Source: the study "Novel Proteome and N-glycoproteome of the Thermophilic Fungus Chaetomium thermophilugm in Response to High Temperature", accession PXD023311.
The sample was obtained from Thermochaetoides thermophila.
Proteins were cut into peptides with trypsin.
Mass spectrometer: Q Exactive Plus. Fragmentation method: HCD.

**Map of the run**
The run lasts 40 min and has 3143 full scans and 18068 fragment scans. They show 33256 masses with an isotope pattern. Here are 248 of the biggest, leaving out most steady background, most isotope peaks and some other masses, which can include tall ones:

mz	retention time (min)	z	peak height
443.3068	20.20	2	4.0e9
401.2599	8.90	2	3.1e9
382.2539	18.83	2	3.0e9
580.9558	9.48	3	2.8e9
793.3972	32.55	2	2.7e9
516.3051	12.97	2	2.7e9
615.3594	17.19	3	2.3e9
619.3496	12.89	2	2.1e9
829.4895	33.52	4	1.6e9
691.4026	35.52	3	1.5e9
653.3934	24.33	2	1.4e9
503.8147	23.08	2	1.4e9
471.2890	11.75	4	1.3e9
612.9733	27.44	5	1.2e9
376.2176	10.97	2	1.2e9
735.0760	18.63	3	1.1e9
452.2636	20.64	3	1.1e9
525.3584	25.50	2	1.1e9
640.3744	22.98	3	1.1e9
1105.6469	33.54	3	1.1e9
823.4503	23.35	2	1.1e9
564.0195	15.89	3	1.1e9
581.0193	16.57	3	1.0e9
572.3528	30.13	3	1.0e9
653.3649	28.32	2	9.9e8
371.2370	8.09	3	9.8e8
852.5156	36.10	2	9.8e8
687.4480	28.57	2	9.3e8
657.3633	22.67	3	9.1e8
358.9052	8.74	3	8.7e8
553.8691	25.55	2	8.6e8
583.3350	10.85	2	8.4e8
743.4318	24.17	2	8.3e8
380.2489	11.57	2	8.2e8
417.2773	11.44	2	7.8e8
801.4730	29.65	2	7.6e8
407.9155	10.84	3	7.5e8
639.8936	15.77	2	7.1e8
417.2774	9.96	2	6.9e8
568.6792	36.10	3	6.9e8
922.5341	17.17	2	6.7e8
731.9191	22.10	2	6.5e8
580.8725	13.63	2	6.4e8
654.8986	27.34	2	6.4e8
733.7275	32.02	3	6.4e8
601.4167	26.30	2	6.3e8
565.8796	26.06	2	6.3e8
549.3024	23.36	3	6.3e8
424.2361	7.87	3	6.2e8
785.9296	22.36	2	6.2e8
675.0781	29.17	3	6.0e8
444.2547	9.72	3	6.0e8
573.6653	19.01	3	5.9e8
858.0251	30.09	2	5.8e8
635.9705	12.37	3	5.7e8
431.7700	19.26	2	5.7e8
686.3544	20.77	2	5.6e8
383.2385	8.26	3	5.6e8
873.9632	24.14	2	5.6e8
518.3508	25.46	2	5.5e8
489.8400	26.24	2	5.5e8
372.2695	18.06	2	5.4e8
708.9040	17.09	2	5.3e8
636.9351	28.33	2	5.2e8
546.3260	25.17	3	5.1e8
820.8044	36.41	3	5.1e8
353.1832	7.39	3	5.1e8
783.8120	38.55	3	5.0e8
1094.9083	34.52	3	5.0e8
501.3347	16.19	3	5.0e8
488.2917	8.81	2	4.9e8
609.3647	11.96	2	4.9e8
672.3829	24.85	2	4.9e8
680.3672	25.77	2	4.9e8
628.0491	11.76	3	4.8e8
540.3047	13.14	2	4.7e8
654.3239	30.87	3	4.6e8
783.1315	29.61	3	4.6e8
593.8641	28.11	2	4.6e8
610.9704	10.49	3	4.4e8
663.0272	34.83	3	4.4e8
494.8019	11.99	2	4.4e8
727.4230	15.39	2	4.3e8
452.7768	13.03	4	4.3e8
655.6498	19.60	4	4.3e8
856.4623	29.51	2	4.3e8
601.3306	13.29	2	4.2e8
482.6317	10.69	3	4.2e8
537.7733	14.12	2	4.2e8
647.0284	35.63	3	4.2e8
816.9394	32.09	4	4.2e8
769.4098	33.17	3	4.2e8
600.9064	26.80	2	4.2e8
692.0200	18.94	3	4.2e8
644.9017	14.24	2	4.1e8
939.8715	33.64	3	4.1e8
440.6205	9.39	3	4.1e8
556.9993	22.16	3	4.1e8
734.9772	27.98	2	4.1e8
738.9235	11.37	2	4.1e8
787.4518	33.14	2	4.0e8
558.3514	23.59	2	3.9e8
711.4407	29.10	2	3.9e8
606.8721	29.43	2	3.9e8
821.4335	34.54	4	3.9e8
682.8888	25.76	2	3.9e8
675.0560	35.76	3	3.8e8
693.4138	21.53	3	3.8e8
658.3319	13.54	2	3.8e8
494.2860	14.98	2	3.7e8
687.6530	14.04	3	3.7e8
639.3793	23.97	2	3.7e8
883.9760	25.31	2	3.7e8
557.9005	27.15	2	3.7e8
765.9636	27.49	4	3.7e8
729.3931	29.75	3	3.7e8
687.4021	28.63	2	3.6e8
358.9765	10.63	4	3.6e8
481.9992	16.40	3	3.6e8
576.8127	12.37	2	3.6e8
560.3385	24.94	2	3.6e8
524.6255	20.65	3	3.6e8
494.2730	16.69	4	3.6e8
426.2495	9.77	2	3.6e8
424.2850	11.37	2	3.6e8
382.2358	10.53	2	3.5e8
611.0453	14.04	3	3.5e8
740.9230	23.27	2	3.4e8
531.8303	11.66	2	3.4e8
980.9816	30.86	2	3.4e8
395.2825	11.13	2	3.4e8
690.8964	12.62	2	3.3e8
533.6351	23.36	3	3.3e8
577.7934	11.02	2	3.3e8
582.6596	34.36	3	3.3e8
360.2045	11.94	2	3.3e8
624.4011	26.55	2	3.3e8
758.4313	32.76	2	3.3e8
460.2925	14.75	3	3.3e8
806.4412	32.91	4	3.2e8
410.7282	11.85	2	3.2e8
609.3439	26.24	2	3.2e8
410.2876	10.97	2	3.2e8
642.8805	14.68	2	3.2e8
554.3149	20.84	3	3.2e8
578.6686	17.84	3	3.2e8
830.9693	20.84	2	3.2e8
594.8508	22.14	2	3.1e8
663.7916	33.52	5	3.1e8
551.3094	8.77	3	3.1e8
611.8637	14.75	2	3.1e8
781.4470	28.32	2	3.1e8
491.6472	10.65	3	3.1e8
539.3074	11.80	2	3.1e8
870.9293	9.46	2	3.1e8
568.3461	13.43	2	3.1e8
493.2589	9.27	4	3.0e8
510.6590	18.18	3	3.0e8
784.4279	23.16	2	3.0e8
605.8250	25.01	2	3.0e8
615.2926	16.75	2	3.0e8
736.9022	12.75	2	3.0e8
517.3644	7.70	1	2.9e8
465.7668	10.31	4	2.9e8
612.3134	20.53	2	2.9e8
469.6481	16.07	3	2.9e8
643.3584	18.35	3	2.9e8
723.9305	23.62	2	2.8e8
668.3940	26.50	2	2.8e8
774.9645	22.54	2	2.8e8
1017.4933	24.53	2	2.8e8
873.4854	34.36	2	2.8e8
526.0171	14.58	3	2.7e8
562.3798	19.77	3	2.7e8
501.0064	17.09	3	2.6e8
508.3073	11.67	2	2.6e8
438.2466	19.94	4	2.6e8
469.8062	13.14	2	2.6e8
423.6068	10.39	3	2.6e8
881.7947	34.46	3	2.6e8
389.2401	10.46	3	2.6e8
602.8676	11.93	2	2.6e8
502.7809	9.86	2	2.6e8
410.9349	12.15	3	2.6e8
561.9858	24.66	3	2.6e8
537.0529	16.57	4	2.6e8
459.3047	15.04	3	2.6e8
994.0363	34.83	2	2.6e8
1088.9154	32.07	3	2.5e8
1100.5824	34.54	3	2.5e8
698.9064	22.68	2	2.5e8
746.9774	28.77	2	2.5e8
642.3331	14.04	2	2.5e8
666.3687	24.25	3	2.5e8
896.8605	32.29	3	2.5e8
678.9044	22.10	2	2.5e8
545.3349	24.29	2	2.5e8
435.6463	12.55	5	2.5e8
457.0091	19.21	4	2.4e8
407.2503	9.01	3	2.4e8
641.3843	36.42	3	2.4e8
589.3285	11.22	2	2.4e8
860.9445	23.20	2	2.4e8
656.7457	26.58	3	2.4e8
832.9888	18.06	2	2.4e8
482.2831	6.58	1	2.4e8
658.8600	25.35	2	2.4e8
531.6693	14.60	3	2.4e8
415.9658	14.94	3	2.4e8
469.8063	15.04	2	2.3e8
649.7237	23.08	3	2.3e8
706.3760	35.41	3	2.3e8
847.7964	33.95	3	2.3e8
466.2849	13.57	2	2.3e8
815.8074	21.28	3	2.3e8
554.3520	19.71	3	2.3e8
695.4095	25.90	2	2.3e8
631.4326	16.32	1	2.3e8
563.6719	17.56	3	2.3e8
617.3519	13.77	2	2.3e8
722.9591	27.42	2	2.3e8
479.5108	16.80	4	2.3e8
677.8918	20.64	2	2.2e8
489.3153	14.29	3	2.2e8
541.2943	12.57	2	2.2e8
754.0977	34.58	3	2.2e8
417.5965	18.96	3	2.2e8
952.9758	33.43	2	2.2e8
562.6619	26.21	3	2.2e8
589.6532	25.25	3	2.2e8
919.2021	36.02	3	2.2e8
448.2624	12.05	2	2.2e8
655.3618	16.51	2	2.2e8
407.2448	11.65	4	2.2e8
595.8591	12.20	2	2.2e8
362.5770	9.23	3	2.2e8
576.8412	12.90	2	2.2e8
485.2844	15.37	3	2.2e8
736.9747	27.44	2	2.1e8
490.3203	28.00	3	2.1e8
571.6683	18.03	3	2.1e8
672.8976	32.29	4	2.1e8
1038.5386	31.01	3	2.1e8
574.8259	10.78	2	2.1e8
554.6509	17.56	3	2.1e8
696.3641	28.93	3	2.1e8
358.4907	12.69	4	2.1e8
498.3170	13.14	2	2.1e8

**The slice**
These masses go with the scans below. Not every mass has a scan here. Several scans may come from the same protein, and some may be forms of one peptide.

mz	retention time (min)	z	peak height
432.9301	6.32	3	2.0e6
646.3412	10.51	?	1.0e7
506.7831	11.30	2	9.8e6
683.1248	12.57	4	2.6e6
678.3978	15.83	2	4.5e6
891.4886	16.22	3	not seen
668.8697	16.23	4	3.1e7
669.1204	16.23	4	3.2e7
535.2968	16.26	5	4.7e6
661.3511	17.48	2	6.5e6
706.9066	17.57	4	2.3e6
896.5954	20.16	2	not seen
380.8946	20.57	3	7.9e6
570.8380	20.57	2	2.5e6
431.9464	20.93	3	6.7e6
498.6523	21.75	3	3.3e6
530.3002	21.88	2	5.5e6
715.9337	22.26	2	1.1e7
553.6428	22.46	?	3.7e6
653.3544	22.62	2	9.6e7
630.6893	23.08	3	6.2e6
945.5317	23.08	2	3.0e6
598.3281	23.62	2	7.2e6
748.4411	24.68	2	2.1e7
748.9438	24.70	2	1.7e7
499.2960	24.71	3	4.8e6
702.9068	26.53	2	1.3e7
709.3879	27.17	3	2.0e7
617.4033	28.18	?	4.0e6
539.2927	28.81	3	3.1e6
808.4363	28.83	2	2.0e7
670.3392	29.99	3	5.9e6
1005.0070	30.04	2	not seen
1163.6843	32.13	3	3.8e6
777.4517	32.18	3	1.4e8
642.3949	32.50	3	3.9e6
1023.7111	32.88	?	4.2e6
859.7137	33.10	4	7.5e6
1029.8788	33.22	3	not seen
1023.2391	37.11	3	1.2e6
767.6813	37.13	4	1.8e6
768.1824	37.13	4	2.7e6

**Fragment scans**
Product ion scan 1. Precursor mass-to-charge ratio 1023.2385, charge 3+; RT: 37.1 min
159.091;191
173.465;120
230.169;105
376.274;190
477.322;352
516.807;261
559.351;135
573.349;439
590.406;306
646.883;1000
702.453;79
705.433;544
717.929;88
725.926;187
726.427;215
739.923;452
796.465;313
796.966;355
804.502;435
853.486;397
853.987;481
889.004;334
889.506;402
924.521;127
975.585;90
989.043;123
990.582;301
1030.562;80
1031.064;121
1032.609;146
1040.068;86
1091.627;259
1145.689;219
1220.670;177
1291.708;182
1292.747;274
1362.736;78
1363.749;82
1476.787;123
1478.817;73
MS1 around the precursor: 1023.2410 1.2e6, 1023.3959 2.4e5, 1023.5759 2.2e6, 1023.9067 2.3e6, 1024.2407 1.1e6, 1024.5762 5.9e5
ID: [TMT6plex]-K[TMT6plex]DSSVGIFWLNAAETWVDITK[TMT6plex]
Estimated probability: 0.99
Other possibilities: none
Protein: alpha-glucosidase (CTHT_0064960, G0SG42, Chaetomium thermophilum)
Peak identities:
159.091	imm(W)
230.169	whole tag
376.274	y1
477.322	y2
516.807	b6++
573.349	b7++
590.406	y3
646.883	b8++
702.453	b2
705.433	y4
739.923	b9++
796.465	b10++
796.966	b10++ isotope
804.502	y5
853.486	b11++
853.987	b11++ isotope
889.004	b12++
889.506	b12++ isotope
924.521	b13++
975.585	b5
989.043	b14++
990.582	y6
1030.562	b15-H2O++
1031.064	b15-NH3++
1032.609	b6
1091.627	y7
1145.689	b7
1220.670	y8
1291.708	y9
1292.747	b8
1362.736	y10
1363.749	y10 isotope
1476.787	y11

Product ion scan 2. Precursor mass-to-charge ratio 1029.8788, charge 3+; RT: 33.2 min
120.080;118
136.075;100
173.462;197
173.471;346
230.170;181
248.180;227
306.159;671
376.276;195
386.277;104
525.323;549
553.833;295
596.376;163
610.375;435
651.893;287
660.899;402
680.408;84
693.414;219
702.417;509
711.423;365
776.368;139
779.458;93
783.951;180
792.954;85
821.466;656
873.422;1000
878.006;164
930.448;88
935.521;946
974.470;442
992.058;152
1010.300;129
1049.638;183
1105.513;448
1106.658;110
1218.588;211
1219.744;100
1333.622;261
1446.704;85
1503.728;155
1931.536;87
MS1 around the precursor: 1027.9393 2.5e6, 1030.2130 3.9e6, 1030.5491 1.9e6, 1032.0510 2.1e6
ID: [TMT6plex]-K[TMT6plex]AIYDGLTTYGLDLMTPGGGIADMR
Estimated probability: 0.99
Other possibilities: none
Protein: T-complex protein 1 subunit beta (CTHT_0000220, G0RXS5, Chaetomium thermophilum)
Peak identities:
136.075	imm(Y)
230.170	whole tag
306.159	y2
386.277	b3++
525.323	b5++
553.833	b6++
610.375	b7++
651.893	b8-H2O++
660.899	b8++
702.417	b9-H2O++
711.423	b9++
776.368	y8
783.951	b10-H2O++
792.954	b10++
821.466	b11++
873.422	y9
878.006	b12++
935.521	b13++
974.470	y10
992.058	b14++
1049.638	b5
1105.513	y11
1106.658	b6
1218.588	y12
1219.744	b7
1333.622	y13
1446.704	y14
1503.728	y15

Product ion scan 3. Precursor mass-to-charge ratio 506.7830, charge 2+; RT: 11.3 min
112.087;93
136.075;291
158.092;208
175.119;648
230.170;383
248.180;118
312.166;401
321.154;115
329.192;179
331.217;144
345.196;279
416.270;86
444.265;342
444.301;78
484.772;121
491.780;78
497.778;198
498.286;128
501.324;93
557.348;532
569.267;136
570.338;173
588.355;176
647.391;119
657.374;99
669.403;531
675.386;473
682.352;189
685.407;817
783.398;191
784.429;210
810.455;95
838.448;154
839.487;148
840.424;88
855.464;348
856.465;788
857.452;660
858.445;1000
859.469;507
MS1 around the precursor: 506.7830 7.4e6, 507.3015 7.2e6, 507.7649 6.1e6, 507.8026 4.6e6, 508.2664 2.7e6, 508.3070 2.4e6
ID: [TMT6plex]-TIGSSYR
Estimated probability: 0.99
Other possibilities: none
Protein: Calcium-transporting ATPase (CTHT_0049840, G0SBD2, Chaetomium thermophilum)
Peak identities:
112.087	imm(R-NH3)
136.075	imm(Y)
158.092	y1-NH3
175.119	y1
230.170	whole tag
321.154	y2-NH3
331.217	b1
444.301	b2
497.778	prec-H2O++
501.324	b3
569.267	y5
588.355	b4
647.391	a5
657.374	b5-H2O
675.386	b5
682.352	y6
810.455	a6
838.448	b6

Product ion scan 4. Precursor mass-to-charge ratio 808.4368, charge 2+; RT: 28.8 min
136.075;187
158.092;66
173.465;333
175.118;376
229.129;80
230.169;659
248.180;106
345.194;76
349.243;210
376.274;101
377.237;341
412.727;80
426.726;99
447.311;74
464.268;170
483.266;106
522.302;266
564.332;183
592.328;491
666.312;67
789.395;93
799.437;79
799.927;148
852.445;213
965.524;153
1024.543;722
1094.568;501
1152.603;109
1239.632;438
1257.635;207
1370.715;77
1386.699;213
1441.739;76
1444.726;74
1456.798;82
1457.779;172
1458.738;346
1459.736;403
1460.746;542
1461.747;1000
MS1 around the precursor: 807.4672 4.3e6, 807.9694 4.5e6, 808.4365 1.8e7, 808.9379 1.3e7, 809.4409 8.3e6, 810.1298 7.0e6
ID: [TMT6plex]-FSQPYLEYIAR
Estimated probability: 0.99
Other possibilities: none
Protein: Uroporphyrinogen decarboxylase (CTHT_0053660, G0SBI1, Chaetomium thermophilum)
Peak identities:
136.075	imm(Y)
158.092	y1-NH3
175.118	y1
229.129	y2-NH3
230.169	whole tag
349.243	a1
377.237	b1
464.268	b2
522.302	y4
564.332	a3
592.328	b3
666.312	int PYLEY
799.437	prec-H2O++
799.927	prec-NH3++
852.445	b5
965.524	b6
1024.543	y8
1094.568	b7
1152.603	y9
1239.632	y10
1257.635	b8
1370.715	b9
1441.739	b10

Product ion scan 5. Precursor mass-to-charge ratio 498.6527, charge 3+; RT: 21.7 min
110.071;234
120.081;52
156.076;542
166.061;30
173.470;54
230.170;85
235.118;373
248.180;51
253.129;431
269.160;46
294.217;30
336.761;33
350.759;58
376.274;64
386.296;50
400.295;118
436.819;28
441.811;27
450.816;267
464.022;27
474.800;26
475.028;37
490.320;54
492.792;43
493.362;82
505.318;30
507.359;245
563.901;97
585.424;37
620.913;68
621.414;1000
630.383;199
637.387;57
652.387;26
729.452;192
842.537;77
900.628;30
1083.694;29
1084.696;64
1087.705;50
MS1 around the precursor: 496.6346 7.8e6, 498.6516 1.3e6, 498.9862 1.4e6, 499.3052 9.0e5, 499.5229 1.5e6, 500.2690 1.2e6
ID: [TMT6plex]-K[TMT6plex]LVTIIDPH
Estimated probability: 0.99
Other possibilities: none
Protein: alpha-glucosidase (CTHT_0064960, G0SG42, Chaetomium thermophilum)
Peak identities:
110.071	imm(H)
156.076	y1
230.170	whole tag
235.118	y2-H2O
253.129	y2
294.217	b1++
350.759	b2++
400.295	b3++
441.811	b4-H2O++
450.816	b4++
507.359	b5++
563.901	b6++
621.414	b7++
900.628	b4

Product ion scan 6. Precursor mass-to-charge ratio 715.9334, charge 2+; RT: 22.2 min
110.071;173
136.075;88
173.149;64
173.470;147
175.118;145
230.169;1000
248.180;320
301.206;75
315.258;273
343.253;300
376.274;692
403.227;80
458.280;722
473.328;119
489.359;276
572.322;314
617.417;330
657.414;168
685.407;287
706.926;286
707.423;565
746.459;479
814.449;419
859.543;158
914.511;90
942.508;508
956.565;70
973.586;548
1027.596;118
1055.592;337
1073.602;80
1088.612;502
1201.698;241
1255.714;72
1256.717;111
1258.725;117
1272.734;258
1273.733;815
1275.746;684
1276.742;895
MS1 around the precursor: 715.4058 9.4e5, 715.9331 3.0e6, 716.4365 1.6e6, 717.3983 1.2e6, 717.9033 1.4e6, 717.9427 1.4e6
ID: [TMT6plex]-IN[Deamidated]NIEQIK[TMT6plex]
Estimated probability: 0.99
Other possibilities: none
Protein: Methylthioribulose-1-phosphate dehydratase (MDE1, G0SDZ8, Chaetomium thermophilum)
Peak identities:
230.169	whole tag
315.258	a1
343.253	b1
376.274	y1
458.280	b2
489.359	y2
572.322	b3
617.417	y3
657.414	a4
685.407	b4
706.926	prec-H2O++
707.423	prec-NH3++
746.459	y4
814.449	b5
859.543	y5
914.511	a6
942.508	b6
956.565	y6-NH3
973.586	y6
1027.596	a7
1055.592	b7
1088.612	y7

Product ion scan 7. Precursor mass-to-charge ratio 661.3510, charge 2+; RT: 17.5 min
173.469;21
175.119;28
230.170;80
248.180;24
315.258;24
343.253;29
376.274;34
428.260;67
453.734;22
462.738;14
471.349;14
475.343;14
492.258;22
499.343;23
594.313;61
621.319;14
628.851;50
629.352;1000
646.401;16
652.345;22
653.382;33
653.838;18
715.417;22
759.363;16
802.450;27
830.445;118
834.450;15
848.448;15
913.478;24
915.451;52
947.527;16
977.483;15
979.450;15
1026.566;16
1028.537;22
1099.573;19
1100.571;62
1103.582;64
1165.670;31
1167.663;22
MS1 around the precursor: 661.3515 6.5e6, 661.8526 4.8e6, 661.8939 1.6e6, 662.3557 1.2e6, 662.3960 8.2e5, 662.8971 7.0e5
ID: [TMT6plex]-LGVSEDM[Oxidation]LGR
Estimated probability: 0.99
Other possibilities: none
Protein: Vacuolar proton pump subunit B (CTHT_0005300, G0RY39, Chaetomium thermophilum)
Peak identities:
175.119	y1
230.170	whole tag
315.258	a1
343.253	b1
428.260	y4-CH4SO
471.349	a3
492.258	y4
499.343	b3
629.352	prec-CH4SO++
652.345	prec-H2O++
715.417	b5
759.363	y7-CH4SO
802.450	a6
830.445	b6
913.478	b7-CH4SO
915.451	y9-CH4SO
977.483	b7
979.450	y9
1026.566	b8-CH4SO

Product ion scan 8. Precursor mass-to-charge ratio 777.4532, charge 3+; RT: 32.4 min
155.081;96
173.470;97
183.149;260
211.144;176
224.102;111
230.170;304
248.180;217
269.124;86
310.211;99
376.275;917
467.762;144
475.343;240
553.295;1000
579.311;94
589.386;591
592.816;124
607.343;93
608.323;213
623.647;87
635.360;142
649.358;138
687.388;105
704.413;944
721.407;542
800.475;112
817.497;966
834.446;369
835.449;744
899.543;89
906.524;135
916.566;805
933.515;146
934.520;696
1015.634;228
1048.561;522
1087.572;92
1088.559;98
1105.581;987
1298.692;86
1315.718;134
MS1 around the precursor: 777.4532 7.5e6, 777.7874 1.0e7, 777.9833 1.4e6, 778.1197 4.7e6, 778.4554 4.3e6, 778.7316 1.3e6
ID: [TMT6plex]-YNTIGGVNGPLVVLDNVK[TMT6plex]
Estimated probability: 0.99
Other possibilities: none
Protein: Vacuolar proton pump subunit B (CTHT_0005300, G0RY39, Chaetomium thermophilum)
Peak identities:
155.081	int GP
183.149	int PL-CO
211.144	int PL
230.170	whole tag
269.124	int NGP
310.211	int PLV
376.275	y1
475.343	y2
589.386	y3
608.323	b3
687.388	y4-NH3
704.413	y4
721.407	b4
800.475	y5-NH3
817.497	y5
835.449	b6
899.543	y6-NH3
906.524	a7
916.566	y6
934.520	b7
1015.634	y7
1048.561	b8
1087.572	b9-H2O
1088.559	b9-NH3
1105.581	b9
1298.692	b11-NH3
1315.718	b11

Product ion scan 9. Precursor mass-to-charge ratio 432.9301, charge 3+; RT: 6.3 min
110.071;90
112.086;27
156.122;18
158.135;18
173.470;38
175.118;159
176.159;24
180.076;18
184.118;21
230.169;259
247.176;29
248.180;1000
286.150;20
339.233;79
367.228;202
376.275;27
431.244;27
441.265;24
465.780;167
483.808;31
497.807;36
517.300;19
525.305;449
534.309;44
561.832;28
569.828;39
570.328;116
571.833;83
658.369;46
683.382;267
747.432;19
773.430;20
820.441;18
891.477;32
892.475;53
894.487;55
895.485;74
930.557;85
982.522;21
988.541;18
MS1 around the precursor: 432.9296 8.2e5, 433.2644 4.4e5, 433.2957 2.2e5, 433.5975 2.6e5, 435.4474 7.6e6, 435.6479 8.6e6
ID: none found

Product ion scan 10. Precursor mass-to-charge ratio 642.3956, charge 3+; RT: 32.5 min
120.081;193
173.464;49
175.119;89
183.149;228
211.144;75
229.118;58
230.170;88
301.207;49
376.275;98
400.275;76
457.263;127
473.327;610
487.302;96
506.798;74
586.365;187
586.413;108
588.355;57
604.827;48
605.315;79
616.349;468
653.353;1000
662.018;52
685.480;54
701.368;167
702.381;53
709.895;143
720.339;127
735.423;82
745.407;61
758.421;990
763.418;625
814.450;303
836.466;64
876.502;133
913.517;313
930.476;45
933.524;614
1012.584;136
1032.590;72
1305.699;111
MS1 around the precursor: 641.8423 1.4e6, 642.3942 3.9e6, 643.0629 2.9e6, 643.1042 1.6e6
ID: [TMT6plex]-AIDGDLVVVEVLPK[TMT6plex]
Estimated probability: 0.99
Other possibilities: none
Protein: Chromosome disjunction protein 3 (CTHT_0060020, G0SEX3, Chaetomium thermophilum)
Peak identities:
230.170	whole tag
301.207	b1
376.275	y1
473.327	y2
586.413	y3
685.480	y4
701.368	b5
814.450	b6
913.517	b7
1012.584	b8

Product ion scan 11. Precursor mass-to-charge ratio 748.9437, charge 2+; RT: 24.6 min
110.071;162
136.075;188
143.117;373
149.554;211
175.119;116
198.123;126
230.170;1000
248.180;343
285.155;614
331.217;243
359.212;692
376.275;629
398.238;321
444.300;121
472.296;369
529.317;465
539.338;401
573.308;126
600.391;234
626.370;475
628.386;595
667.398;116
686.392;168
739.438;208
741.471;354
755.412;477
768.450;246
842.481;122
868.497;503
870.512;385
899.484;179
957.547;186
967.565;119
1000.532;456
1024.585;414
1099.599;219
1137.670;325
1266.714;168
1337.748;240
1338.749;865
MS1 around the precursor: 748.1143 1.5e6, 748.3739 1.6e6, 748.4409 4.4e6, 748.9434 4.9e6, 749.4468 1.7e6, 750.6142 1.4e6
ID: [TMT6plex]-ELGVIESYK[TMT6plex] via the M+1 peak
Estimated probability: 0.99
Other possibilities: none
Protein: T-complex protein 1 subunit beta (CTHT_0000220, G0RXS5, Chaetomium thermophilum)
Peak identities:
136.075	imm(Y)
230.170	whole tag
331.217	a1
359.212	b1
376.275	y1
444.300	a2
472.296	b2
529.317	b3
539.338	y2
600.391	a4
626.370	y3
628.386	b4
739.438	prec-H2O++
741.471	b5
755.412	y4
868.497	y5
870.512	b6
957.547	b7
967.565	y6
1024.585	y7
1137.670	y8

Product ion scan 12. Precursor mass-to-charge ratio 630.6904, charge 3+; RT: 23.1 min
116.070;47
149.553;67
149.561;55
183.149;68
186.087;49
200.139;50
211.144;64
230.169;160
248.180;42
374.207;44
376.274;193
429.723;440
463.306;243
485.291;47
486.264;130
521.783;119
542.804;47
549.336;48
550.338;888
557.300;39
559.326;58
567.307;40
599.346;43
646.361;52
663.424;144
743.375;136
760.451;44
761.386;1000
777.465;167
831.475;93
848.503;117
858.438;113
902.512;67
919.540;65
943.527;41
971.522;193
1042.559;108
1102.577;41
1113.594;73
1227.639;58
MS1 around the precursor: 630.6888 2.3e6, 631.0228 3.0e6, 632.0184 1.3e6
ID: [TMT6plex]-SLESDPLAANISSK[TMT6plex]
Estimated probability: 0.99
Other possibilities: none
Protein: Chromosome disjunction protein 3 (CTHT_0060020, G0SEX3, Chaetomium thermophilum)
Peak identities:
183.149	int PL-CO
186.087	int AN
211.144	int PL
230.169	whole tag
376.274	y1
463.306	y2
550.338	y3
559.326	b3
646.361	b4
663.424	y4
743.375	b5-H2O
761.386	b5
777.465	y5
831.475	y6-NH3
848.503	y6
858.438	b6
902.512	y7-NH3
919.540	y7
943.527	a7
971.522	b7
1042.559	b8
1113.594	b9
1227.639	b10

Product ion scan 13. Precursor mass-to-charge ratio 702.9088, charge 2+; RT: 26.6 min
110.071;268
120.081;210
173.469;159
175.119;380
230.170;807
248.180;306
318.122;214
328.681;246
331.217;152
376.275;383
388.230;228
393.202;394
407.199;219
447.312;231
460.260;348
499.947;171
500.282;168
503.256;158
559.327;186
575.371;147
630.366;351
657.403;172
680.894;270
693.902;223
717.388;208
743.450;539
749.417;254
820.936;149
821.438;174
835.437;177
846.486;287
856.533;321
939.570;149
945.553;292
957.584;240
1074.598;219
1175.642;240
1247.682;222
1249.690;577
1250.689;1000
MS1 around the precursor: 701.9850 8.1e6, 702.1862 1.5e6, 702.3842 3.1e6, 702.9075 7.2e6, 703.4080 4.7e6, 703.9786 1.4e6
ID: [TMT6plex]-TEVALLTLC[Carbamidomethyl]R
Estimated probability: 0.99
Other possibilities: none
Protein: Calcium-transporting ATPase (CTHT_0049840, G0SBD2, Chaetomium thermophilum)
Peak identities:
175.119	y1
230.170	whole tag
318.122	y2-NH3
331.217	b1
388.230	y6++
460.260	b2
559.327	b3
630.366	b4
693.902	prec-H2O++
743.450	b5
846.486	y7
856.533	b6
939.570	b7-H2O
945.553	y8
957.584	b7
1074.598	y9

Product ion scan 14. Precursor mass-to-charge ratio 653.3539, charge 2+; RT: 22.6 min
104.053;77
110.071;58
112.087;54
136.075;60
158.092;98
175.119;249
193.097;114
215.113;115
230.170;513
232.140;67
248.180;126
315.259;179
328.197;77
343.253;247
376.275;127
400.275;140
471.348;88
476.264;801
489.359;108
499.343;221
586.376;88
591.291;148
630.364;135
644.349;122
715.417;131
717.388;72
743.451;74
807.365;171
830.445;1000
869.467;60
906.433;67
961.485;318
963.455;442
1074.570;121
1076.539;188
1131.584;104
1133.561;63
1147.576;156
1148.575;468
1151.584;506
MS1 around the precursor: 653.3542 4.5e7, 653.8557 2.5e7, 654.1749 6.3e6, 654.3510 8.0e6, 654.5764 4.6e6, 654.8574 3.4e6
Compared with scan 7, the neutral mass is about 15.99 Da lighter. Shared peaks include that scan's b1, b3, b5, b6 and y1. Shifted by that mass: that scan's b7 to 961.485, y4 to 476.264, y9 to 963.455.
ID: [TMT6plex]-LGVSEDMLGR
Estimated probability: 0.99
Other possibilities: none
Protein: Vacuolar proton pump subunit B (CTHT_0005300, G0RY39, Chaetomium thermophilum)
Peak identities:
104.053	imm(M)
112.087	imm(R-NH3)
158.092	y1-NH3
175.119	y1
215.113	y2-NH3
230.170	whole tag
232.140	y2
315.259	a1
328.197	y3-NH3
343.253	b1
400.275	b2
471.348	a3
476.264	y4
499.343	b3
586.376	b4
591.291	y5
644.349	prec-H2O++
715.417	b5
807.365	y7
830.445	b6
906.433	y8
961.485	b7
963.455	y9
1074.570	b8
1131.584	b9

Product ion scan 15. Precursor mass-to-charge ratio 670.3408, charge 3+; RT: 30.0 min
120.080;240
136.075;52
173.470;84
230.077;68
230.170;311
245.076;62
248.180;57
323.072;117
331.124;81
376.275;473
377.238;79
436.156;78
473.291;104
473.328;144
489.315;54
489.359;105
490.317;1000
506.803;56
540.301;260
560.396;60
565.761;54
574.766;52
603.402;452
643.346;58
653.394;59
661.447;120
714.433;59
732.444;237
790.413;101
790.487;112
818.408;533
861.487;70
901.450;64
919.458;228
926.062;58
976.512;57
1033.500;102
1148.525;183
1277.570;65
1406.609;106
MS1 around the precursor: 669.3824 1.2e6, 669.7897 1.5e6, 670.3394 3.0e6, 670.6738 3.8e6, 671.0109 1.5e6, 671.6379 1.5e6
ID: [TMT6plex]-FYMFTNDEEINK[TMT6plex]
Estimated probability: 0.99
Other possibilities: none
Protein: Peptidyl-prolyl cis-trans isomerase-like 1 (CTHT_0059490, G0SES0, Chaetomium thermophilum)
Peak identities:
120.080	imm(F)
136.075	imm(Y)
230.077	int ND
230.170	whole tag
245.076	int DE
331.124	int TND
376.275	y1
377.238	b1
473.291	y2-NH3
490.317	y2
540.301	b2
603.402	y3
643.346	a3
714.433	y4-H2O
732.444	y4
790.413	a4
818.408	b4
861.487	y5
901.450	b5-H2O
919.458	b5
976.512	y6
1033.500	b6
1148.525	b7
1277.570	b8
1406.609	b9

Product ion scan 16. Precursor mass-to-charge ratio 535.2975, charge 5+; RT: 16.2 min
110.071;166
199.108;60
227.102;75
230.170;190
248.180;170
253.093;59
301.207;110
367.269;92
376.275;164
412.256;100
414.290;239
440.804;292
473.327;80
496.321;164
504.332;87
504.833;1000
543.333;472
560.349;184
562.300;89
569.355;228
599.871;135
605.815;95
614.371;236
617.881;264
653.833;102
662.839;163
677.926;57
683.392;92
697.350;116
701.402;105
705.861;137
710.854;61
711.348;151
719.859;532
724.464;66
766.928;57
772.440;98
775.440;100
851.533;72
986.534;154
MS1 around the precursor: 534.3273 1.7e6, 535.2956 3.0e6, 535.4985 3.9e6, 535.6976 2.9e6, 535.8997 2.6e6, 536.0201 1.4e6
ID: [TMT6plex]-ALEASAVDHSNNPEQFK[TMT6plex]K[TMT6plex]
Estimated probability: 0.99
Other possibilities: none
Protein: T-complex protein 1 subunit beta (CTHT_0000220, G0RXS5, Chaetomium thermophilum)
Peak identities:
110.071	imm(H)
199.108	int PE-CO
227.102	int PE
230.170	whole tag
253.093	int DH
301.207	b1
367.269	y2++
376.275	y1
412.256	y6+++
414.290	b2
440.804	y3++
496.321	y4-NH3++
504.833	y4++
543.333	b3
560.349	y5-H2O++
562.300	b9++
569.355	y5++
605.815	b10++
614.371	b4
617.881	y6++
653.833	b11-H2O++
662.839	b11++
683.392	b5-H2O
701.402	b5
710.854	b12-H2O++
711.348	b12-NH3++
719.859	b12++
766.928	y9-NH3++
772.440	b6
775.440	y9++
986.534	b8

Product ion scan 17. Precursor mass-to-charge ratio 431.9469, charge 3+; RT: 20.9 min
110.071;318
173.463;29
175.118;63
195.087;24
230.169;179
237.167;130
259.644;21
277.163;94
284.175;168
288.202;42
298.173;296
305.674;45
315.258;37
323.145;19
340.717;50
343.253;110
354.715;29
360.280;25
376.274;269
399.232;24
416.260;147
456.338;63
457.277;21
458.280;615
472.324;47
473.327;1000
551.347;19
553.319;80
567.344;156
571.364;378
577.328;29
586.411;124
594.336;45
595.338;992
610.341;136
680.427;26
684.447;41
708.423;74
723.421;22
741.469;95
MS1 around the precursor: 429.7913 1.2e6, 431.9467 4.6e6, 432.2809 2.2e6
ID: [TMT6plex]-LDHILPK[TMT6plex]
Estimated probability: 0.99
Other possibilities: none
Protein: Aspartyl-tRNA synthetase-like protein (CTHT_0060810, G0SF50, Chaetomium thermophilum)
Peak identities:
110.071	imm(H)
230.169	whole tag
237.167	y2++
298.173	b3++
315.258	a1
343.253	b1
354.715	b4++
376.274	y1
458.280	b2
473.327	y2
567.344	a3
577.328	b3-H2O
586.411	y3
595.338	b3
680.427	a4
708.423	b4

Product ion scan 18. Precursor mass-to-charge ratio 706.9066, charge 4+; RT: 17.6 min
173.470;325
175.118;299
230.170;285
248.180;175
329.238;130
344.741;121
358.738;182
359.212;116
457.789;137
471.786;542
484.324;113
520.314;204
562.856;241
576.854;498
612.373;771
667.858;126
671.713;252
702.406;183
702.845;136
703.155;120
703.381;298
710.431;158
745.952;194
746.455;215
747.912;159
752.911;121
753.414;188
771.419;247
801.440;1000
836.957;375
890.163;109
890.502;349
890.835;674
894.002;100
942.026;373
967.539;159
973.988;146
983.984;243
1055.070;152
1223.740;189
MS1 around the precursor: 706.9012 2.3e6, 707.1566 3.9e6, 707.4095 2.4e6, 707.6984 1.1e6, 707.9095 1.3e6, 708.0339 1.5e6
ID: [TMT6plex]-EK[TMT6plex]PEPIAPVAYTGTGAGSRPVLR
Estimated probability: 0.99
Other possibilities: none
Protein: Calcium-transporting ATPase (CTHT_0049840, G0SBD2, Chaetomium thermophilum)
Peak identities:
175.118	y1
230.170	whole tag
358.738	b2++
359.212	b1
471.786	b4++
484.324	y4
520.314	b5++
576.854	b6++
612.373	b7++
667.858	y13++
702.406	prec-H2O++++
703.381	y14++
710.431	b9++
745.952	b10++
746.455	b10++ isotope
752.911	y15++
753.414	y15++ isotope
801.440	y16++
836.957	y17++
942.026	y19++
1055.070	y21++
1223.740	b7

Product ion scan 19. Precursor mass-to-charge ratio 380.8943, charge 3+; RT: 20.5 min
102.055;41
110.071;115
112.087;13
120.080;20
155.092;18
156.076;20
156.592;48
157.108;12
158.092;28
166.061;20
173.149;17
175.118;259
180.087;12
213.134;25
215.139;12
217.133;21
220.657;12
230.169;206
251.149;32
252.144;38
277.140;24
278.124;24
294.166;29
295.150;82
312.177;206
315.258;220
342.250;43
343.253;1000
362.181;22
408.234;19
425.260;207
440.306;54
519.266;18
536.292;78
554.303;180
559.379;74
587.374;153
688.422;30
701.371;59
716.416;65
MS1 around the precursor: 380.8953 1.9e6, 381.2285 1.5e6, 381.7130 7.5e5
ID: [TMT6plex]-IPFEIHR
Estimated probability: 0.99
Other possibilities: none
Protein: Aspartyl-tRNA synthetase-like protein (CTHT_0060810, G0SF50, Chaetomium thermophilum)
Peak identities:
102.055	imm(E)
110.071	imm(H)
112.087	imm(R-NH3)
120.080	imm(F)
156.592	y2++
157.108	y1-H2O
158.092	y1-NH3
175.118	y1
213.134	y3++
230.169	whole tag
251.149	int IH
294.166	y2-H2O
295.150	y2-NH3
312.177	y2
315.258	a1
343.253	b1
408.234	y3-NH3
425.260	y3
440.306	b2
536.292	y4-H2O
554.303	y4
559.379	a3
587.374	b3
688.422	a4
701.371	y5
716.416	b4

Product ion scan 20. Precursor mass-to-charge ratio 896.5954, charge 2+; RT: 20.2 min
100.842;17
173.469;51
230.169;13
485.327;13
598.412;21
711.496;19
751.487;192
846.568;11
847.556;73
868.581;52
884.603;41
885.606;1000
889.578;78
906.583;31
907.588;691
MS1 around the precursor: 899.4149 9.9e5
ID: none found

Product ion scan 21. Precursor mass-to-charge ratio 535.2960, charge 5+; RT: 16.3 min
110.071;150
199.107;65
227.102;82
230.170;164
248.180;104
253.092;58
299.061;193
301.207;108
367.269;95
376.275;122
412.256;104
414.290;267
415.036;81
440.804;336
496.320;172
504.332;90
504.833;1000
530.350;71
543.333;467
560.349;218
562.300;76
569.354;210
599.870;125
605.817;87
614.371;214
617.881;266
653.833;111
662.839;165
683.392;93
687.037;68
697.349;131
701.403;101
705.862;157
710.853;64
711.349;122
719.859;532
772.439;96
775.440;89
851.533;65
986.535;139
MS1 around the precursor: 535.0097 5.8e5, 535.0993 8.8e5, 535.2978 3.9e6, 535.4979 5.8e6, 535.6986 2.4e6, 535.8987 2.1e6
The same precursor as scan 16 and at about the same time. Recurring here: that scan's y1, y2++, y3++, y4++, y5++, y6++, y6+++ and y9++.
ID: [TMT6plex]-ALEASAVDHSNNPEQFK[TMT6plex]K[TMT6plex]
Estimated probability: 0.99
Other possibilities: none
Protein: T-complex protein 1 subunit beta (CTHT_0000220, G0RXS5, Chaetomium thermophilum)
Peak identities:
110.071	imm(H)
199.107	int PE-CO
227.102	int PE
230.170	whole tag
253.092	int DH
301.207	b1
367.269	y2++
376.275	y1
412.256	y6+++
414.290	b2
440.804	y3++
496.320	y4-NH3++
504.833	y4++
543.333	b3
560.349	y5-H2O++
562.300	b9++
569.354	y5++
605.817	b10++
614.371	b4
617.881	y6++
653.833	b11-H2O++
662.839	b11++
683.392	b5-H2O
687.037	y14+++
701.403	b5
710.853	b12-H2O++
711.349	b12-NH3++
719.859	b12++
772.439	b6
775.440	y9++
986.535	b8

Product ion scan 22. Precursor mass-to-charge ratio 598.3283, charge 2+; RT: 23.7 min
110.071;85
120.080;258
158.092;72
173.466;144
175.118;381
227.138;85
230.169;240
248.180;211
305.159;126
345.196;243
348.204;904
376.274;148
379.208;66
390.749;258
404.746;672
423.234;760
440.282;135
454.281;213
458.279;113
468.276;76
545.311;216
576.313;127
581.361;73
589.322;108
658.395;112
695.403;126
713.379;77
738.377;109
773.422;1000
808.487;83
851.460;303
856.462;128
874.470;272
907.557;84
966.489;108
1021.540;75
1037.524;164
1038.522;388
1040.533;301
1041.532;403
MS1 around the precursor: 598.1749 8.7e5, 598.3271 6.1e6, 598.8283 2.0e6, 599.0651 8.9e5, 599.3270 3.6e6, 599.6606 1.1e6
ID: [TMT6plex]-DLSIDTFR
Estimated probability: 0.99
Other possibilities: none
Protein: RNA 3'-terminal phosphate cyclase-like protein (CTHT_0009390, G0S0B1, Chaetomium thermophilum)
Peak identities:
120.080	imm(F)
158.092	y1-NH3
175.118	y1
230.169	whole tag
305.159	y2-NH3
345.196	b1
423.234	y3
458.279	b2
545.311	b3
589.322	prec-H2O++
658.395	b4
738.377	y6
773.422	b5
851.460	y7
856.462	b6-H2O
874.470	b6
1021.540	b7

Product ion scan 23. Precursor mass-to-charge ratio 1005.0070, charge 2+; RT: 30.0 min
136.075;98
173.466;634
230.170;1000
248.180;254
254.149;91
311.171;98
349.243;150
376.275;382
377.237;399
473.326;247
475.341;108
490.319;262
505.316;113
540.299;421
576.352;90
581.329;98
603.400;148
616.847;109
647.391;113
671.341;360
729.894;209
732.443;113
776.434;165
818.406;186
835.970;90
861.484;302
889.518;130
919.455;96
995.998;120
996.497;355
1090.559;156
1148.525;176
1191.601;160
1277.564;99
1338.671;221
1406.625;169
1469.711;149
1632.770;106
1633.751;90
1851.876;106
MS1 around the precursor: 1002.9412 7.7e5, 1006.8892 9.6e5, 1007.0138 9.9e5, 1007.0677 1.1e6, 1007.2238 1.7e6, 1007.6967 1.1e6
The same neutral mass as scan 15, at another charge and at about the same time. The peaks in common include scan 15's b5, b7, b8, y1, y2, y3, y4 and y5.
ID: [TMT6plex]-FYMFTNDEEINK[TMT6plex]
Estimated probability: 0.99
Other possibilities: none
Protein: Peptidyl-prolyl cis-trans isomerase-like 1 (CTHT_0059490, G0SES0, Chaetomium thermophilum)
Peak identities:
136.075	imm(Y)
230.170	whole tag
349.243	a1
376.275	y1
377.237	b1
490.319	y2
540.299	b2
603.400	y3
671.341	b3
732.443	y4
818.406	b4
861.484	y5
919.455	b5
995.998	prec-H2O++
996.497	prec-NH3++
1090.559	y7
1148.525	b7
1191.601	y8
1277.564	b8
1338.671	y9
1469.711	y10
1632.770	y11

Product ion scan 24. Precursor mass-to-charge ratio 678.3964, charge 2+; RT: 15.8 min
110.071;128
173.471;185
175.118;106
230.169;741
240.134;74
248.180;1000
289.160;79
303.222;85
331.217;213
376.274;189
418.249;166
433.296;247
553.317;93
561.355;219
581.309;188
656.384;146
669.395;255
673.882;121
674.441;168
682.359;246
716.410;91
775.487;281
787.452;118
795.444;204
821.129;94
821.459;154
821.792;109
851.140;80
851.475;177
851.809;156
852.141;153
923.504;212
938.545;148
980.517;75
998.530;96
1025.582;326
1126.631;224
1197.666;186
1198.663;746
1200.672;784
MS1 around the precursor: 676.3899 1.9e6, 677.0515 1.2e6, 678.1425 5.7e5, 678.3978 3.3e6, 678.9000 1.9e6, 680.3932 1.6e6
ID: [TMT6plex]-TSYTLQGK[TMT6plex]
Estimated probability: 0.99
Other possibilities: none
Protein: Ubiquitin thiolesterase-like protein (CTHT_0065550, G0SG97, Chaetomium thermophilum)
Peak identities:
230.169	whole tag
303.222	a1
331.217	b1
376.274	y1
418.249	b2
433.296	y2
553.317	a3
561.355	y3
581.309	b3
669.395	prec-H2O++
674.441	y4
682.359	b4
775.487	y5
795.444	b5
923.504	b6
938.545	y6
980.517	b7
1025.582	y7

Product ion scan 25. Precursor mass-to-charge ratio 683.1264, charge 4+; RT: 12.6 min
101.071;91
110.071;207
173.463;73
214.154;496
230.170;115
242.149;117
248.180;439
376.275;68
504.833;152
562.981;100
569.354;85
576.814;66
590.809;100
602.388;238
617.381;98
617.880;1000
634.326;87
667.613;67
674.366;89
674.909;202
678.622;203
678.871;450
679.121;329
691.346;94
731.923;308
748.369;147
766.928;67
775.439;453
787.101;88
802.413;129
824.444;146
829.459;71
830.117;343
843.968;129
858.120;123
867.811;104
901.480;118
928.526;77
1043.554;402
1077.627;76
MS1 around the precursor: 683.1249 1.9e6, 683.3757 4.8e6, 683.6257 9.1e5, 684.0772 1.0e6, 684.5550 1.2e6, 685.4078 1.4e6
Relative to scan 16, the neutral mass is about 57.03 Da heavier. Shared peaks include scan 16's y1, y4++, y5++, y6++ and y9++. Shifted by that mass, divided by the ion's charge: scan 16's b6 to 829.459, b8 to 1043.554, b9++ to 590.809, b10++ to 634.326, b11++ to 691.346.
ID: [TMT6plex]-ALE[Carbamidomethyl]ASAVDHSNNPEQFK[TMT6plex]K[TMT6plex]
Estimated probability: 0.70
Other possibilities: none of these (prob. 0.30)
Protein: T-complex protein 1 subunit beta (CTHT_0000220, G0RXS5, Chaetomium thermophilum), if the peptide is right
Peak identities:
101.071	imm(Q)
110.071	imm(H)
230.170	whole tag
376.275	y1
504.833	y4++
562.981	y10+++
569.354	y5++
590.809	b9++
617.880	y6++
634.326	b10++
678.622	prec-H2O++++
678.871	prec-NH3++++
679.121	prec-NH3++++ isotope
691.346	b11++
731.923	y8++
748.369	b12++
766.928	y9-NH3++
775.439	y9++
829.459	b6
843.968	y10++
901.480	y11++
928.526	b7
1043.554	b8

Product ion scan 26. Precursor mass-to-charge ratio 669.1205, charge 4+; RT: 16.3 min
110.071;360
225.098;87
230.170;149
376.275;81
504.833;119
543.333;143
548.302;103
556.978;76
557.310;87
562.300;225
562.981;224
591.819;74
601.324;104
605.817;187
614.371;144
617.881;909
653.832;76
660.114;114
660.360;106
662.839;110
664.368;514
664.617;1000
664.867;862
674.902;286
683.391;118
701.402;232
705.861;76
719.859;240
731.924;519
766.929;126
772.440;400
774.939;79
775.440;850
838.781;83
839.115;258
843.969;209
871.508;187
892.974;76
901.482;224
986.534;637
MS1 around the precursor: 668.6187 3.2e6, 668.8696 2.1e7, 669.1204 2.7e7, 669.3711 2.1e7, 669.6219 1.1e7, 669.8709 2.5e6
ID: [TMT6plex]-ALEASAVDHSNNPEQFK[TMT6plex]K[TMT6plex] via the M+1 peak
Estimated probability: 0.99
Other possibilities: none
Protein: T-complex protein 1 subunit beta (CTHT_0000220, G0RXS5, Chaetomium thermophilum)
Peak identities:
110.071	imm(H)
225.098	int HS
230.170	whole tag
376.275	y1
504.833	y4++
543.333	b3
562.300	b9++
562.981	y10+++
601.324	y11+++
605.817	b10++
614.371	b4
617.881	y6++
653.832	b11-H2O++
662.839	b11++
664.368	prec-H2O++++
664.617	prec-NH3++++
664.867	prec-NH3++++ isotope
674.902	y7++
683.391	b5-H2O
701.402	b5
719.859	b12++
731.924	y8++
766.929	y9-NH3++
772.440	b6
775.440	y9++
843.969	y10++
871.508	b7
892.974	y11-NH3++
901.482	y11++
986.534	b8

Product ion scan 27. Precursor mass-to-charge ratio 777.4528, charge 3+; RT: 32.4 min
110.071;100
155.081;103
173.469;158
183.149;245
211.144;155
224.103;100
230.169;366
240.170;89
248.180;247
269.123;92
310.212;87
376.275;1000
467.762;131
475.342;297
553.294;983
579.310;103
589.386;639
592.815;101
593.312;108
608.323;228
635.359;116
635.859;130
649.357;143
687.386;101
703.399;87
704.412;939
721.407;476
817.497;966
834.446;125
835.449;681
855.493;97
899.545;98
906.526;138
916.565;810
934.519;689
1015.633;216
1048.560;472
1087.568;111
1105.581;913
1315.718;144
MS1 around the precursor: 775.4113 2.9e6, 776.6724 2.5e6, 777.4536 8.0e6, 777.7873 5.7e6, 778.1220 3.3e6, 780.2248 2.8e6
The same precursor as scan 8 and at about the same time. The peaks in common include that scan's b11, y1, y2, y3, y4, y5, y6 and y7.
ID: [TMT6plex]-YNTIGGVNGPLVVLDNVK[TMT6plex]
Estimated probability: 0.99
Other possibilities: none
Protein: Vacuolar proton pump subunit B (CTHT_0005300, G0RY39, Chaetomium thermophilum)
Peak identities:
155.081	int GP
183.149	int PL-CO
211.144	int PL
230.169	whole tag
269.123	int NGP
310.212	int PLV
376.275	y1
475.342	y2
589.386	y3
608.323	b3
687.386	y4-NH3
703.399	b4-H2O
704.412	y4
721.407	b4
817.497	y5
835.449	b6
899.545	y6-NH3
906.526	a7
916.565	y6
934.519	b7
1015.633	y7
1048.560	b8
1087.568	b9-H2O
1105.581	b9
1315.718	b11

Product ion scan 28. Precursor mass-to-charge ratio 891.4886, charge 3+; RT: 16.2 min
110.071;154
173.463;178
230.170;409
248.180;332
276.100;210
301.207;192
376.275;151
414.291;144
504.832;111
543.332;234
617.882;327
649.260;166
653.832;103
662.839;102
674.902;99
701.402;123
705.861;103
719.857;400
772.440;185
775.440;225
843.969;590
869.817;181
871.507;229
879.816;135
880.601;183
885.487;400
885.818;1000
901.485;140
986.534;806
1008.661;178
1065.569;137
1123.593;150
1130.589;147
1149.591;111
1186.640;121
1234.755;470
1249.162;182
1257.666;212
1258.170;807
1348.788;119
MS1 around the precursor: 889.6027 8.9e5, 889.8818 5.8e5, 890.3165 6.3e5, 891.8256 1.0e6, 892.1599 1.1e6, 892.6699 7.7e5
The same neutral mass as scan 21, at another charge and at about the same time. The peaks in common include scan 21's b6, b8, b11++, b12++, y1, y4++, y6++ and y9++.
ID: [TMT6plex]-ALEASAVDHSNNPEQFK[TMT6plex]K[TMT6plex]
Estimated probability: 0.99
Other possibilities: none
Protein: T-complex protein 1 subunit beta (CTHT_0000220, G0RXS5, Chaetomium thermophilum)
Peak identities:
110.071	imm(H)
230.170	whole tag
301.207	b1
376.275	y1
414.291	b2
504.832	y4++
543.332	b3
617.882	y6++
653.832	b11-H2O++
662.839	b11++
674.902	y7++
701.402	b5
719.857	b12++
772.440	b6
775.440	y9++
843.969	y10++
871.507	b7
880.601	y3
885.487	prec-H2O+++
885.818	prec-NH3+++
901.485	y11++
986.534	b8
1008.661	y4
1065.569	y15++
1123.593	b9
1186.640	y17++
1234.755	y6
1348.788	y7

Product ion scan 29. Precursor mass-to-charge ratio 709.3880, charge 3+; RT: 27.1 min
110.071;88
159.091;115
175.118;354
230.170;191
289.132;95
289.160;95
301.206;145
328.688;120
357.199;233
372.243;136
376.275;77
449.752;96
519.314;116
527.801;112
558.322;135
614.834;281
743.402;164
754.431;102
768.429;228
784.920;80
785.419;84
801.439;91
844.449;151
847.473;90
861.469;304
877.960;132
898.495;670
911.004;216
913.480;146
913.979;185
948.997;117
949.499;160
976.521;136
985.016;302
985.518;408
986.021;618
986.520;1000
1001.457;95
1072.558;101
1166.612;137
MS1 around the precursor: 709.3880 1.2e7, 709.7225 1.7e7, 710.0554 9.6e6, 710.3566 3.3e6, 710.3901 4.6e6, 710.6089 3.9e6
ID: [TMT6plex]-AAWGQTVERPPIWVMR
Estimated probability: 0.99
Other possibilities: none
Protein: Uroporphyrinogen decarboxylase (CTHT_0053660, G0SBI1, Chaetomium thermophilum)
Peak identities:
159.091	imm(W)
175.118	y1
230.170	whole tag
289.132	y2-NH3
301.206	b1
372.243	b2
449.752	y7++
527.801	y8++
558.322	b3
614.834	b9++
743.402	b5
768.429	b12++
784.920	y13++
785.419	y13++ isotope
801.439	y6
844.449	b6
861.469	b13++
877.960	y14++
898.495	y7
911.004	b14++
913.480	y15++
913.979	y15++ isotope
976.521	b15++
1072.558	b8
1166.612	y9-NH3

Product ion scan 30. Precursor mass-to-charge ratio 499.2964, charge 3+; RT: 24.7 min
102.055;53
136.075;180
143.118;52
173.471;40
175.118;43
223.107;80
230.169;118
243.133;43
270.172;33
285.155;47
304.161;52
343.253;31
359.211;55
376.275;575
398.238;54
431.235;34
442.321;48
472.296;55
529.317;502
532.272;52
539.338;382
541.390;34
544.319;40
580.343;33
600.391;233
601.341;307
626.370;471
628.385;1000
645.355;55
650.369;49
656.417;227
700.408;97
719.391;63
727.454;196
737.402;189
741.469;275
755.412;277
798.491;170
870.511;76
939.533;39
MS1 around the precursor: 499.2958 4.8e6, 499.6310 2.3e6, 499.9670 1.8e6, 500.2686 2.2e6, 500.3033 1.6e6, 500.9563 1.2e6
ID: [TMT6plex]-ELGVIESYK[TMT6plex]
Estimated probability: 0.99
Other possibilities: none
Protein: T-complex protein 1 subunit beta (CTHT_0000220, G0RXS5, Chaetomium thermophilum)
Peak identities:
102.055	imm(E)
136.075	imm(Y)
230.169	whole tag
243.133	int IE
270.172	y2++
359.211	b1
376.275	y1
472.296	b2
529.317	b3
539.338	y2
600.391	a4
626.370	y3
628.385	b4
737.402	y4-H2O
741.469	b5
755.412	y4
870.511	b6
939.533	b7-H2O

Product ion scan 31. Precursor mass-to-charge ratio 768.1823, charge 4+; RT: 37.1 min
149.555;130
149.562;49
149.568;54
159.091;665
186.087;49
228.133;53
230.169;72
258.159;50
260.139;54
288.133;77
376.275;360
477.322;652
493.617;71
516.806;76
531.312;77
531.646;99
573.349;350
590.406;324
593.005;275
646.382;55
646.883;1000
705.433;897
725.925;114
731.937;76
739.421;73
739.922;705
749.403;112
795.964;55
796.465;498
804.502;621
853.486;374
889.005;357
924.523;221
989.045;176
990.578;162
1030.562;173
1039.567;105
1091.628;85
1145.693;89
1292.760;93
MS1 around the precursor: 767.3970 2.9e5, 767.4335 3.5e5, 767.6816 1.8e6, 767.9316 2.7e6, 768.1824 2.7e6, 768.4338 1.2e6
ID: [TMT6plex]-K[TMT6plex]DSSVGIFWLNAAETWVDITK[TMT6plex] via the M+2 peak
Estimated probability: 0.99
Other possibilities: none
Protein: alpha-glucosidase (CTHT_0064960, G0SG42, Chaetomium thermophilum)
Peak identities:
159.091	imm(W)
186.087	int NA
228.133	int LN
230.169	whole tag
260.139	int TW-CO
288.133	int TW
376.275	y1
477.322	y2
516.806	b6++
573.349	b7++
590.406	y3
646.883	b8++
705.433	y4
739.922	b9++
796.465	b10++
804.502	y5
853.486	b11++
889.005	b12++
924.523	b13++
989.045	b14++
990.578	y6
1030.562	b15-H2O++
1039.567	b15++
1091.628	y7
1145.693	b7
1292.760	b8

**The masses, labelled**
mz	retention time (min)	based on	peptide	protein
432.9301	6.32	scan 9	not assigned	-
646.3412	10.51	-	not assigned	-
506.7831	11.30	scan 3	[TMT6plex]-TIGSSYR	Calcium-transporting ATPase (G0SBD2)
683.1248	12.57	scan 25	[TMT6plex]-ALE[Carbamidomethyl]ASAVDHSNNPEQFK[TMT6plex]K[TMT6plex] (uncertain)	T-complex protein 1 subunit beta (G0RXS5), if the peptide is right
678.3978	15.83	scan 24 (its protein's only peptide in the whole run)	[TMT6plex]-TSYTLQGK[TMT6plex]	Ubiquitin thiolesterase-like protein (G0SG97) (rests on one peptide)
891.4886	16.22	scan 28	[TMT6plex]-ALEASAVDHSNNPEQFK[TMT6plex]K[TMT6plex]	T-complex protein 1 subunit beta (G0RXS5)
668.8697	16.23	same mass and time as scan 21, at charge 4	[TMT6plex]-ALEASAVDHSNNPEQFK[TMT6plex]K[TMT6plex]	T-complex protein 1 subunit beta (G0RXS5)
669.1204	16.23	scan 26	[TMT6plex]-ALEASAVDHSNNPEQFK[TMT6plex]K[TMT6plex] via the M+1 peak	T-complex protein 1 subunit beta (G0RXS5)
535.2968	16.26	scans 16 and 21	[TMT6plex]-ALEASAVDHSNNPEQFK[TMT6plex]K[TMT6plex]	T-complex protein 1 subunit beta (G0RXS5)
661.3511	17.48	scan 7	[TMT6plex]-LGVSEDM[Oxidation]LGR	Vacuolar proton pump subunit B (G0RY39)
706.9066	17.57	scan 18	[TMT6plex]-EK[TMT6plex]PEPIAPVAYTGTGAGSRPVLR	Calcium-transporting ATPase (G0SBD2)
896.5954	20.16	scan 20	not assigned	-
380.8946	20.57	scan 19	[TMT6plex]-IPFEIHR	Aspartyl-tRNA synthetase-like protein (G0SF50)
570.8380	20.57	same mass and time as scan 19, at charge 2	[TMT6plex]-IPFEIHR	Aspartyl-tRNA synthetase-like protein (G0SF50)
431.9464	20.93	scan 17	[TMT6plex]-LDHILPK[TMT6plex]	Aspartyl-tRNA synthetase-like protein (G0SF50)
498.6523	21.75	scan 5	[TMT6plex]-K[TMT6plex]LVTIIDPH	alpha-glucosidase (G0SG42)
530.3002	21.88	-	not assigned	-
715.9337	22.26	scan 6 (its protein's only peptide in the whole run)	[TMT6plex]-IN[Deamidated]NIEQIK[TMT6plex]	MDE1 (rests on one peptide)
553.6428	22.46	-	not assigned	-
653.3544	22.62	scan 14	[TMT6plex]-LGVSEDMLGR	Vacuolar proton pump subunit B (G0RY39)
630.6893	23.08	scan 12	[TMT6plex]-SLESDPLAANISSK[TMT6plex]	Chromosome disjunction protein 3 (G0SEX3)
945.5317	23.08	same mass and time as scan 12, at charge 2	[TMT6plex]-SLESDPLAANISSK[TMT6plex]	Chromosome disjunction protein 3 (G0SEX3)
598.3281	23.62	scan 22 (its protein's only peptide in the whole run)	[TMT6plex]-DLSIDTFR	RNA 3'-terminal phosphate cyclase-like protein (G0S0B1) (rests on one peptide)
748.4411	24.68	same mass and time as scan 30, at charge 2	[TMT6plex]-ELGVIESYK[TMT6plex]	T-complex protein 1 subunit beta (G0RXS5)
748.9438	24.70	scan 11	[TMT6plex]-ELGVIESYK[TMT6plex] via the M+1 peak	T-complex protein 1 subunit beta (G0RXS5)
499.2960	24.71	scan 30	[TMT6plex]-ELGVIESYK[TMT6plex]	T-complex protein 1 subunit beta (G0RXS5)
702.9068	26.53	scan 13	[TMT6plex]-TEVALLTLC[Carbamidomethyl]R	Calcium-transporting ATPase (G0SBD2)
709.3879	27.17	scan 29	[TMT6plex]-AAWGQTVERPPIWVMR	Uroporphyrinogen decarboxylase (G0SBI1)
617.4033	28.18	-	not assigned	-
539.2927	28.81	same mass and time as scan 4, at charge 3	[TMT6plex]-FSQPYLEYIAR	Uroporphyrinogen decarboxylase (G0SBI1)
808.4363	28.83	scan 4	[TMT6plex]-FSQPYLEYIAR	Uroporphyrinogen decarboxylase (G0SBI1)
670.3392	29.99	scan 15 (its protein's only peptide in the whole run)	[TMT6plex]-FYMFTNDEEINK[TMT6plex]	Peptidyl-prolyl cis-trans isomerase-like 1 (G0SES0) (rests on one peptide)
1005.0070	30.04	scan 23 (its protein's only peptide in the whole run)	[TMT6plex]-FYMFTNDEEINK[TMT6plex]	Peptidyl-prolyl cis-trans isomerase-like 1 (G0SES0) (rests on one peptide)
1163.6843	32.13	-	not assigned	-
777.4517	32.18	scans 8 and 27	[TMT6plex]-YNTIGGVNGPLVVLDNVK[TMT6plex]	Vacuolar proton pump subunit B (G0RY39)
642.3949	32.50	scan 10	[TMT6plex]-AIDGDLVVVEVLPK[TMT6plex]	Chromosome disjunction protein 3 (G0SEX3)
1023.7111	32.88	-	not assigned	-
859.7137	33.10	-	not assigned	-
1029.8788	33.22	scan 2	[TMT6plex]-K[TMT6plex]AIYDGLTTYGLDLMTPGGGIADMR	T-complex protein 1 subunit beta (G0RXS5)
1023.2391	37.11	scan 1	[TMT6plex]-K[TMT6plex]DSSVGIFWLNAAETWVDITK[TMT6plex]	alpha-glucosidase (G0SG42)
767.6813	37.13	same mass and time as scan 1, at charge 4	[TMT6plex]-K[TMT6plex]DSSVGIFWLNAAETWVDITK[TMT6plex]	alpha-glucosidase (G0SG42)
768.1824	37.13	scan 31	[TMT6plex]-K[TMT6plex]DSSVGIFWLNAAETWVDITK[TMT6plex] via the M+2 peak	alpha-glucosidase (G0SG42)

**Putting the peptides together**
- Scans 1, 5 and 31: 2 peptides of alpha-glucosidase (CTHT_0064960, G0SG42, Chaetomium thermophilum). These scans cover residues 327-347 and 476-484 of its 977 residues.
- Scans 2, 11, 16, 21, 26, 28 and 30: 3 peptides of T-complex protein 1 subunit beta (CTHT_0000220, G0RXS5, Chaetomium thermophilum). These scans cover residues 137-154 and 464-497 of its 530 residues. Scan 25 may belong here too.
- Scans 3, 13 and 18: 3 peptides of Calcium-transporting ATPase (CTHT_0049840, G0SBD2, Chaetomium thermophilum). These scans cover residues 588-597, 692-698 and 1152-1174 of its 1222 residues.
- Scans 4 and 29: 2 peptides of Uroporphyrinogen decarboxylase (CTHT_0053660, G0SBI1, Chaetomium thermophilum). These scans cover residues 17-32 and 232-242 of its 372 residues.
- Scans 7, 8, 14 and 27: 2 peptides of Vacuolar proton pump subunit B (CTHT_0005300, G0RY39, Chaetomium thermophilum). These scans cover residues 18-35 and 92-101 of its 510 residues.
- Scans 10 and 12: 2 peptides of Chromosome disjunction protein 3 (CTHT_0060020, G0SEX3, Chaetomium thermophilum). These scans cover residues 7-20 and 307-320 of its 986 residues.
- Scans 17 and 19: 2 peptides of Aspartyl-tRNA synthetase-like protein (CTHT_0060810, G0SF50, Chaetomium thermophilum). These scans cover residues 337-350 of its 660 residues.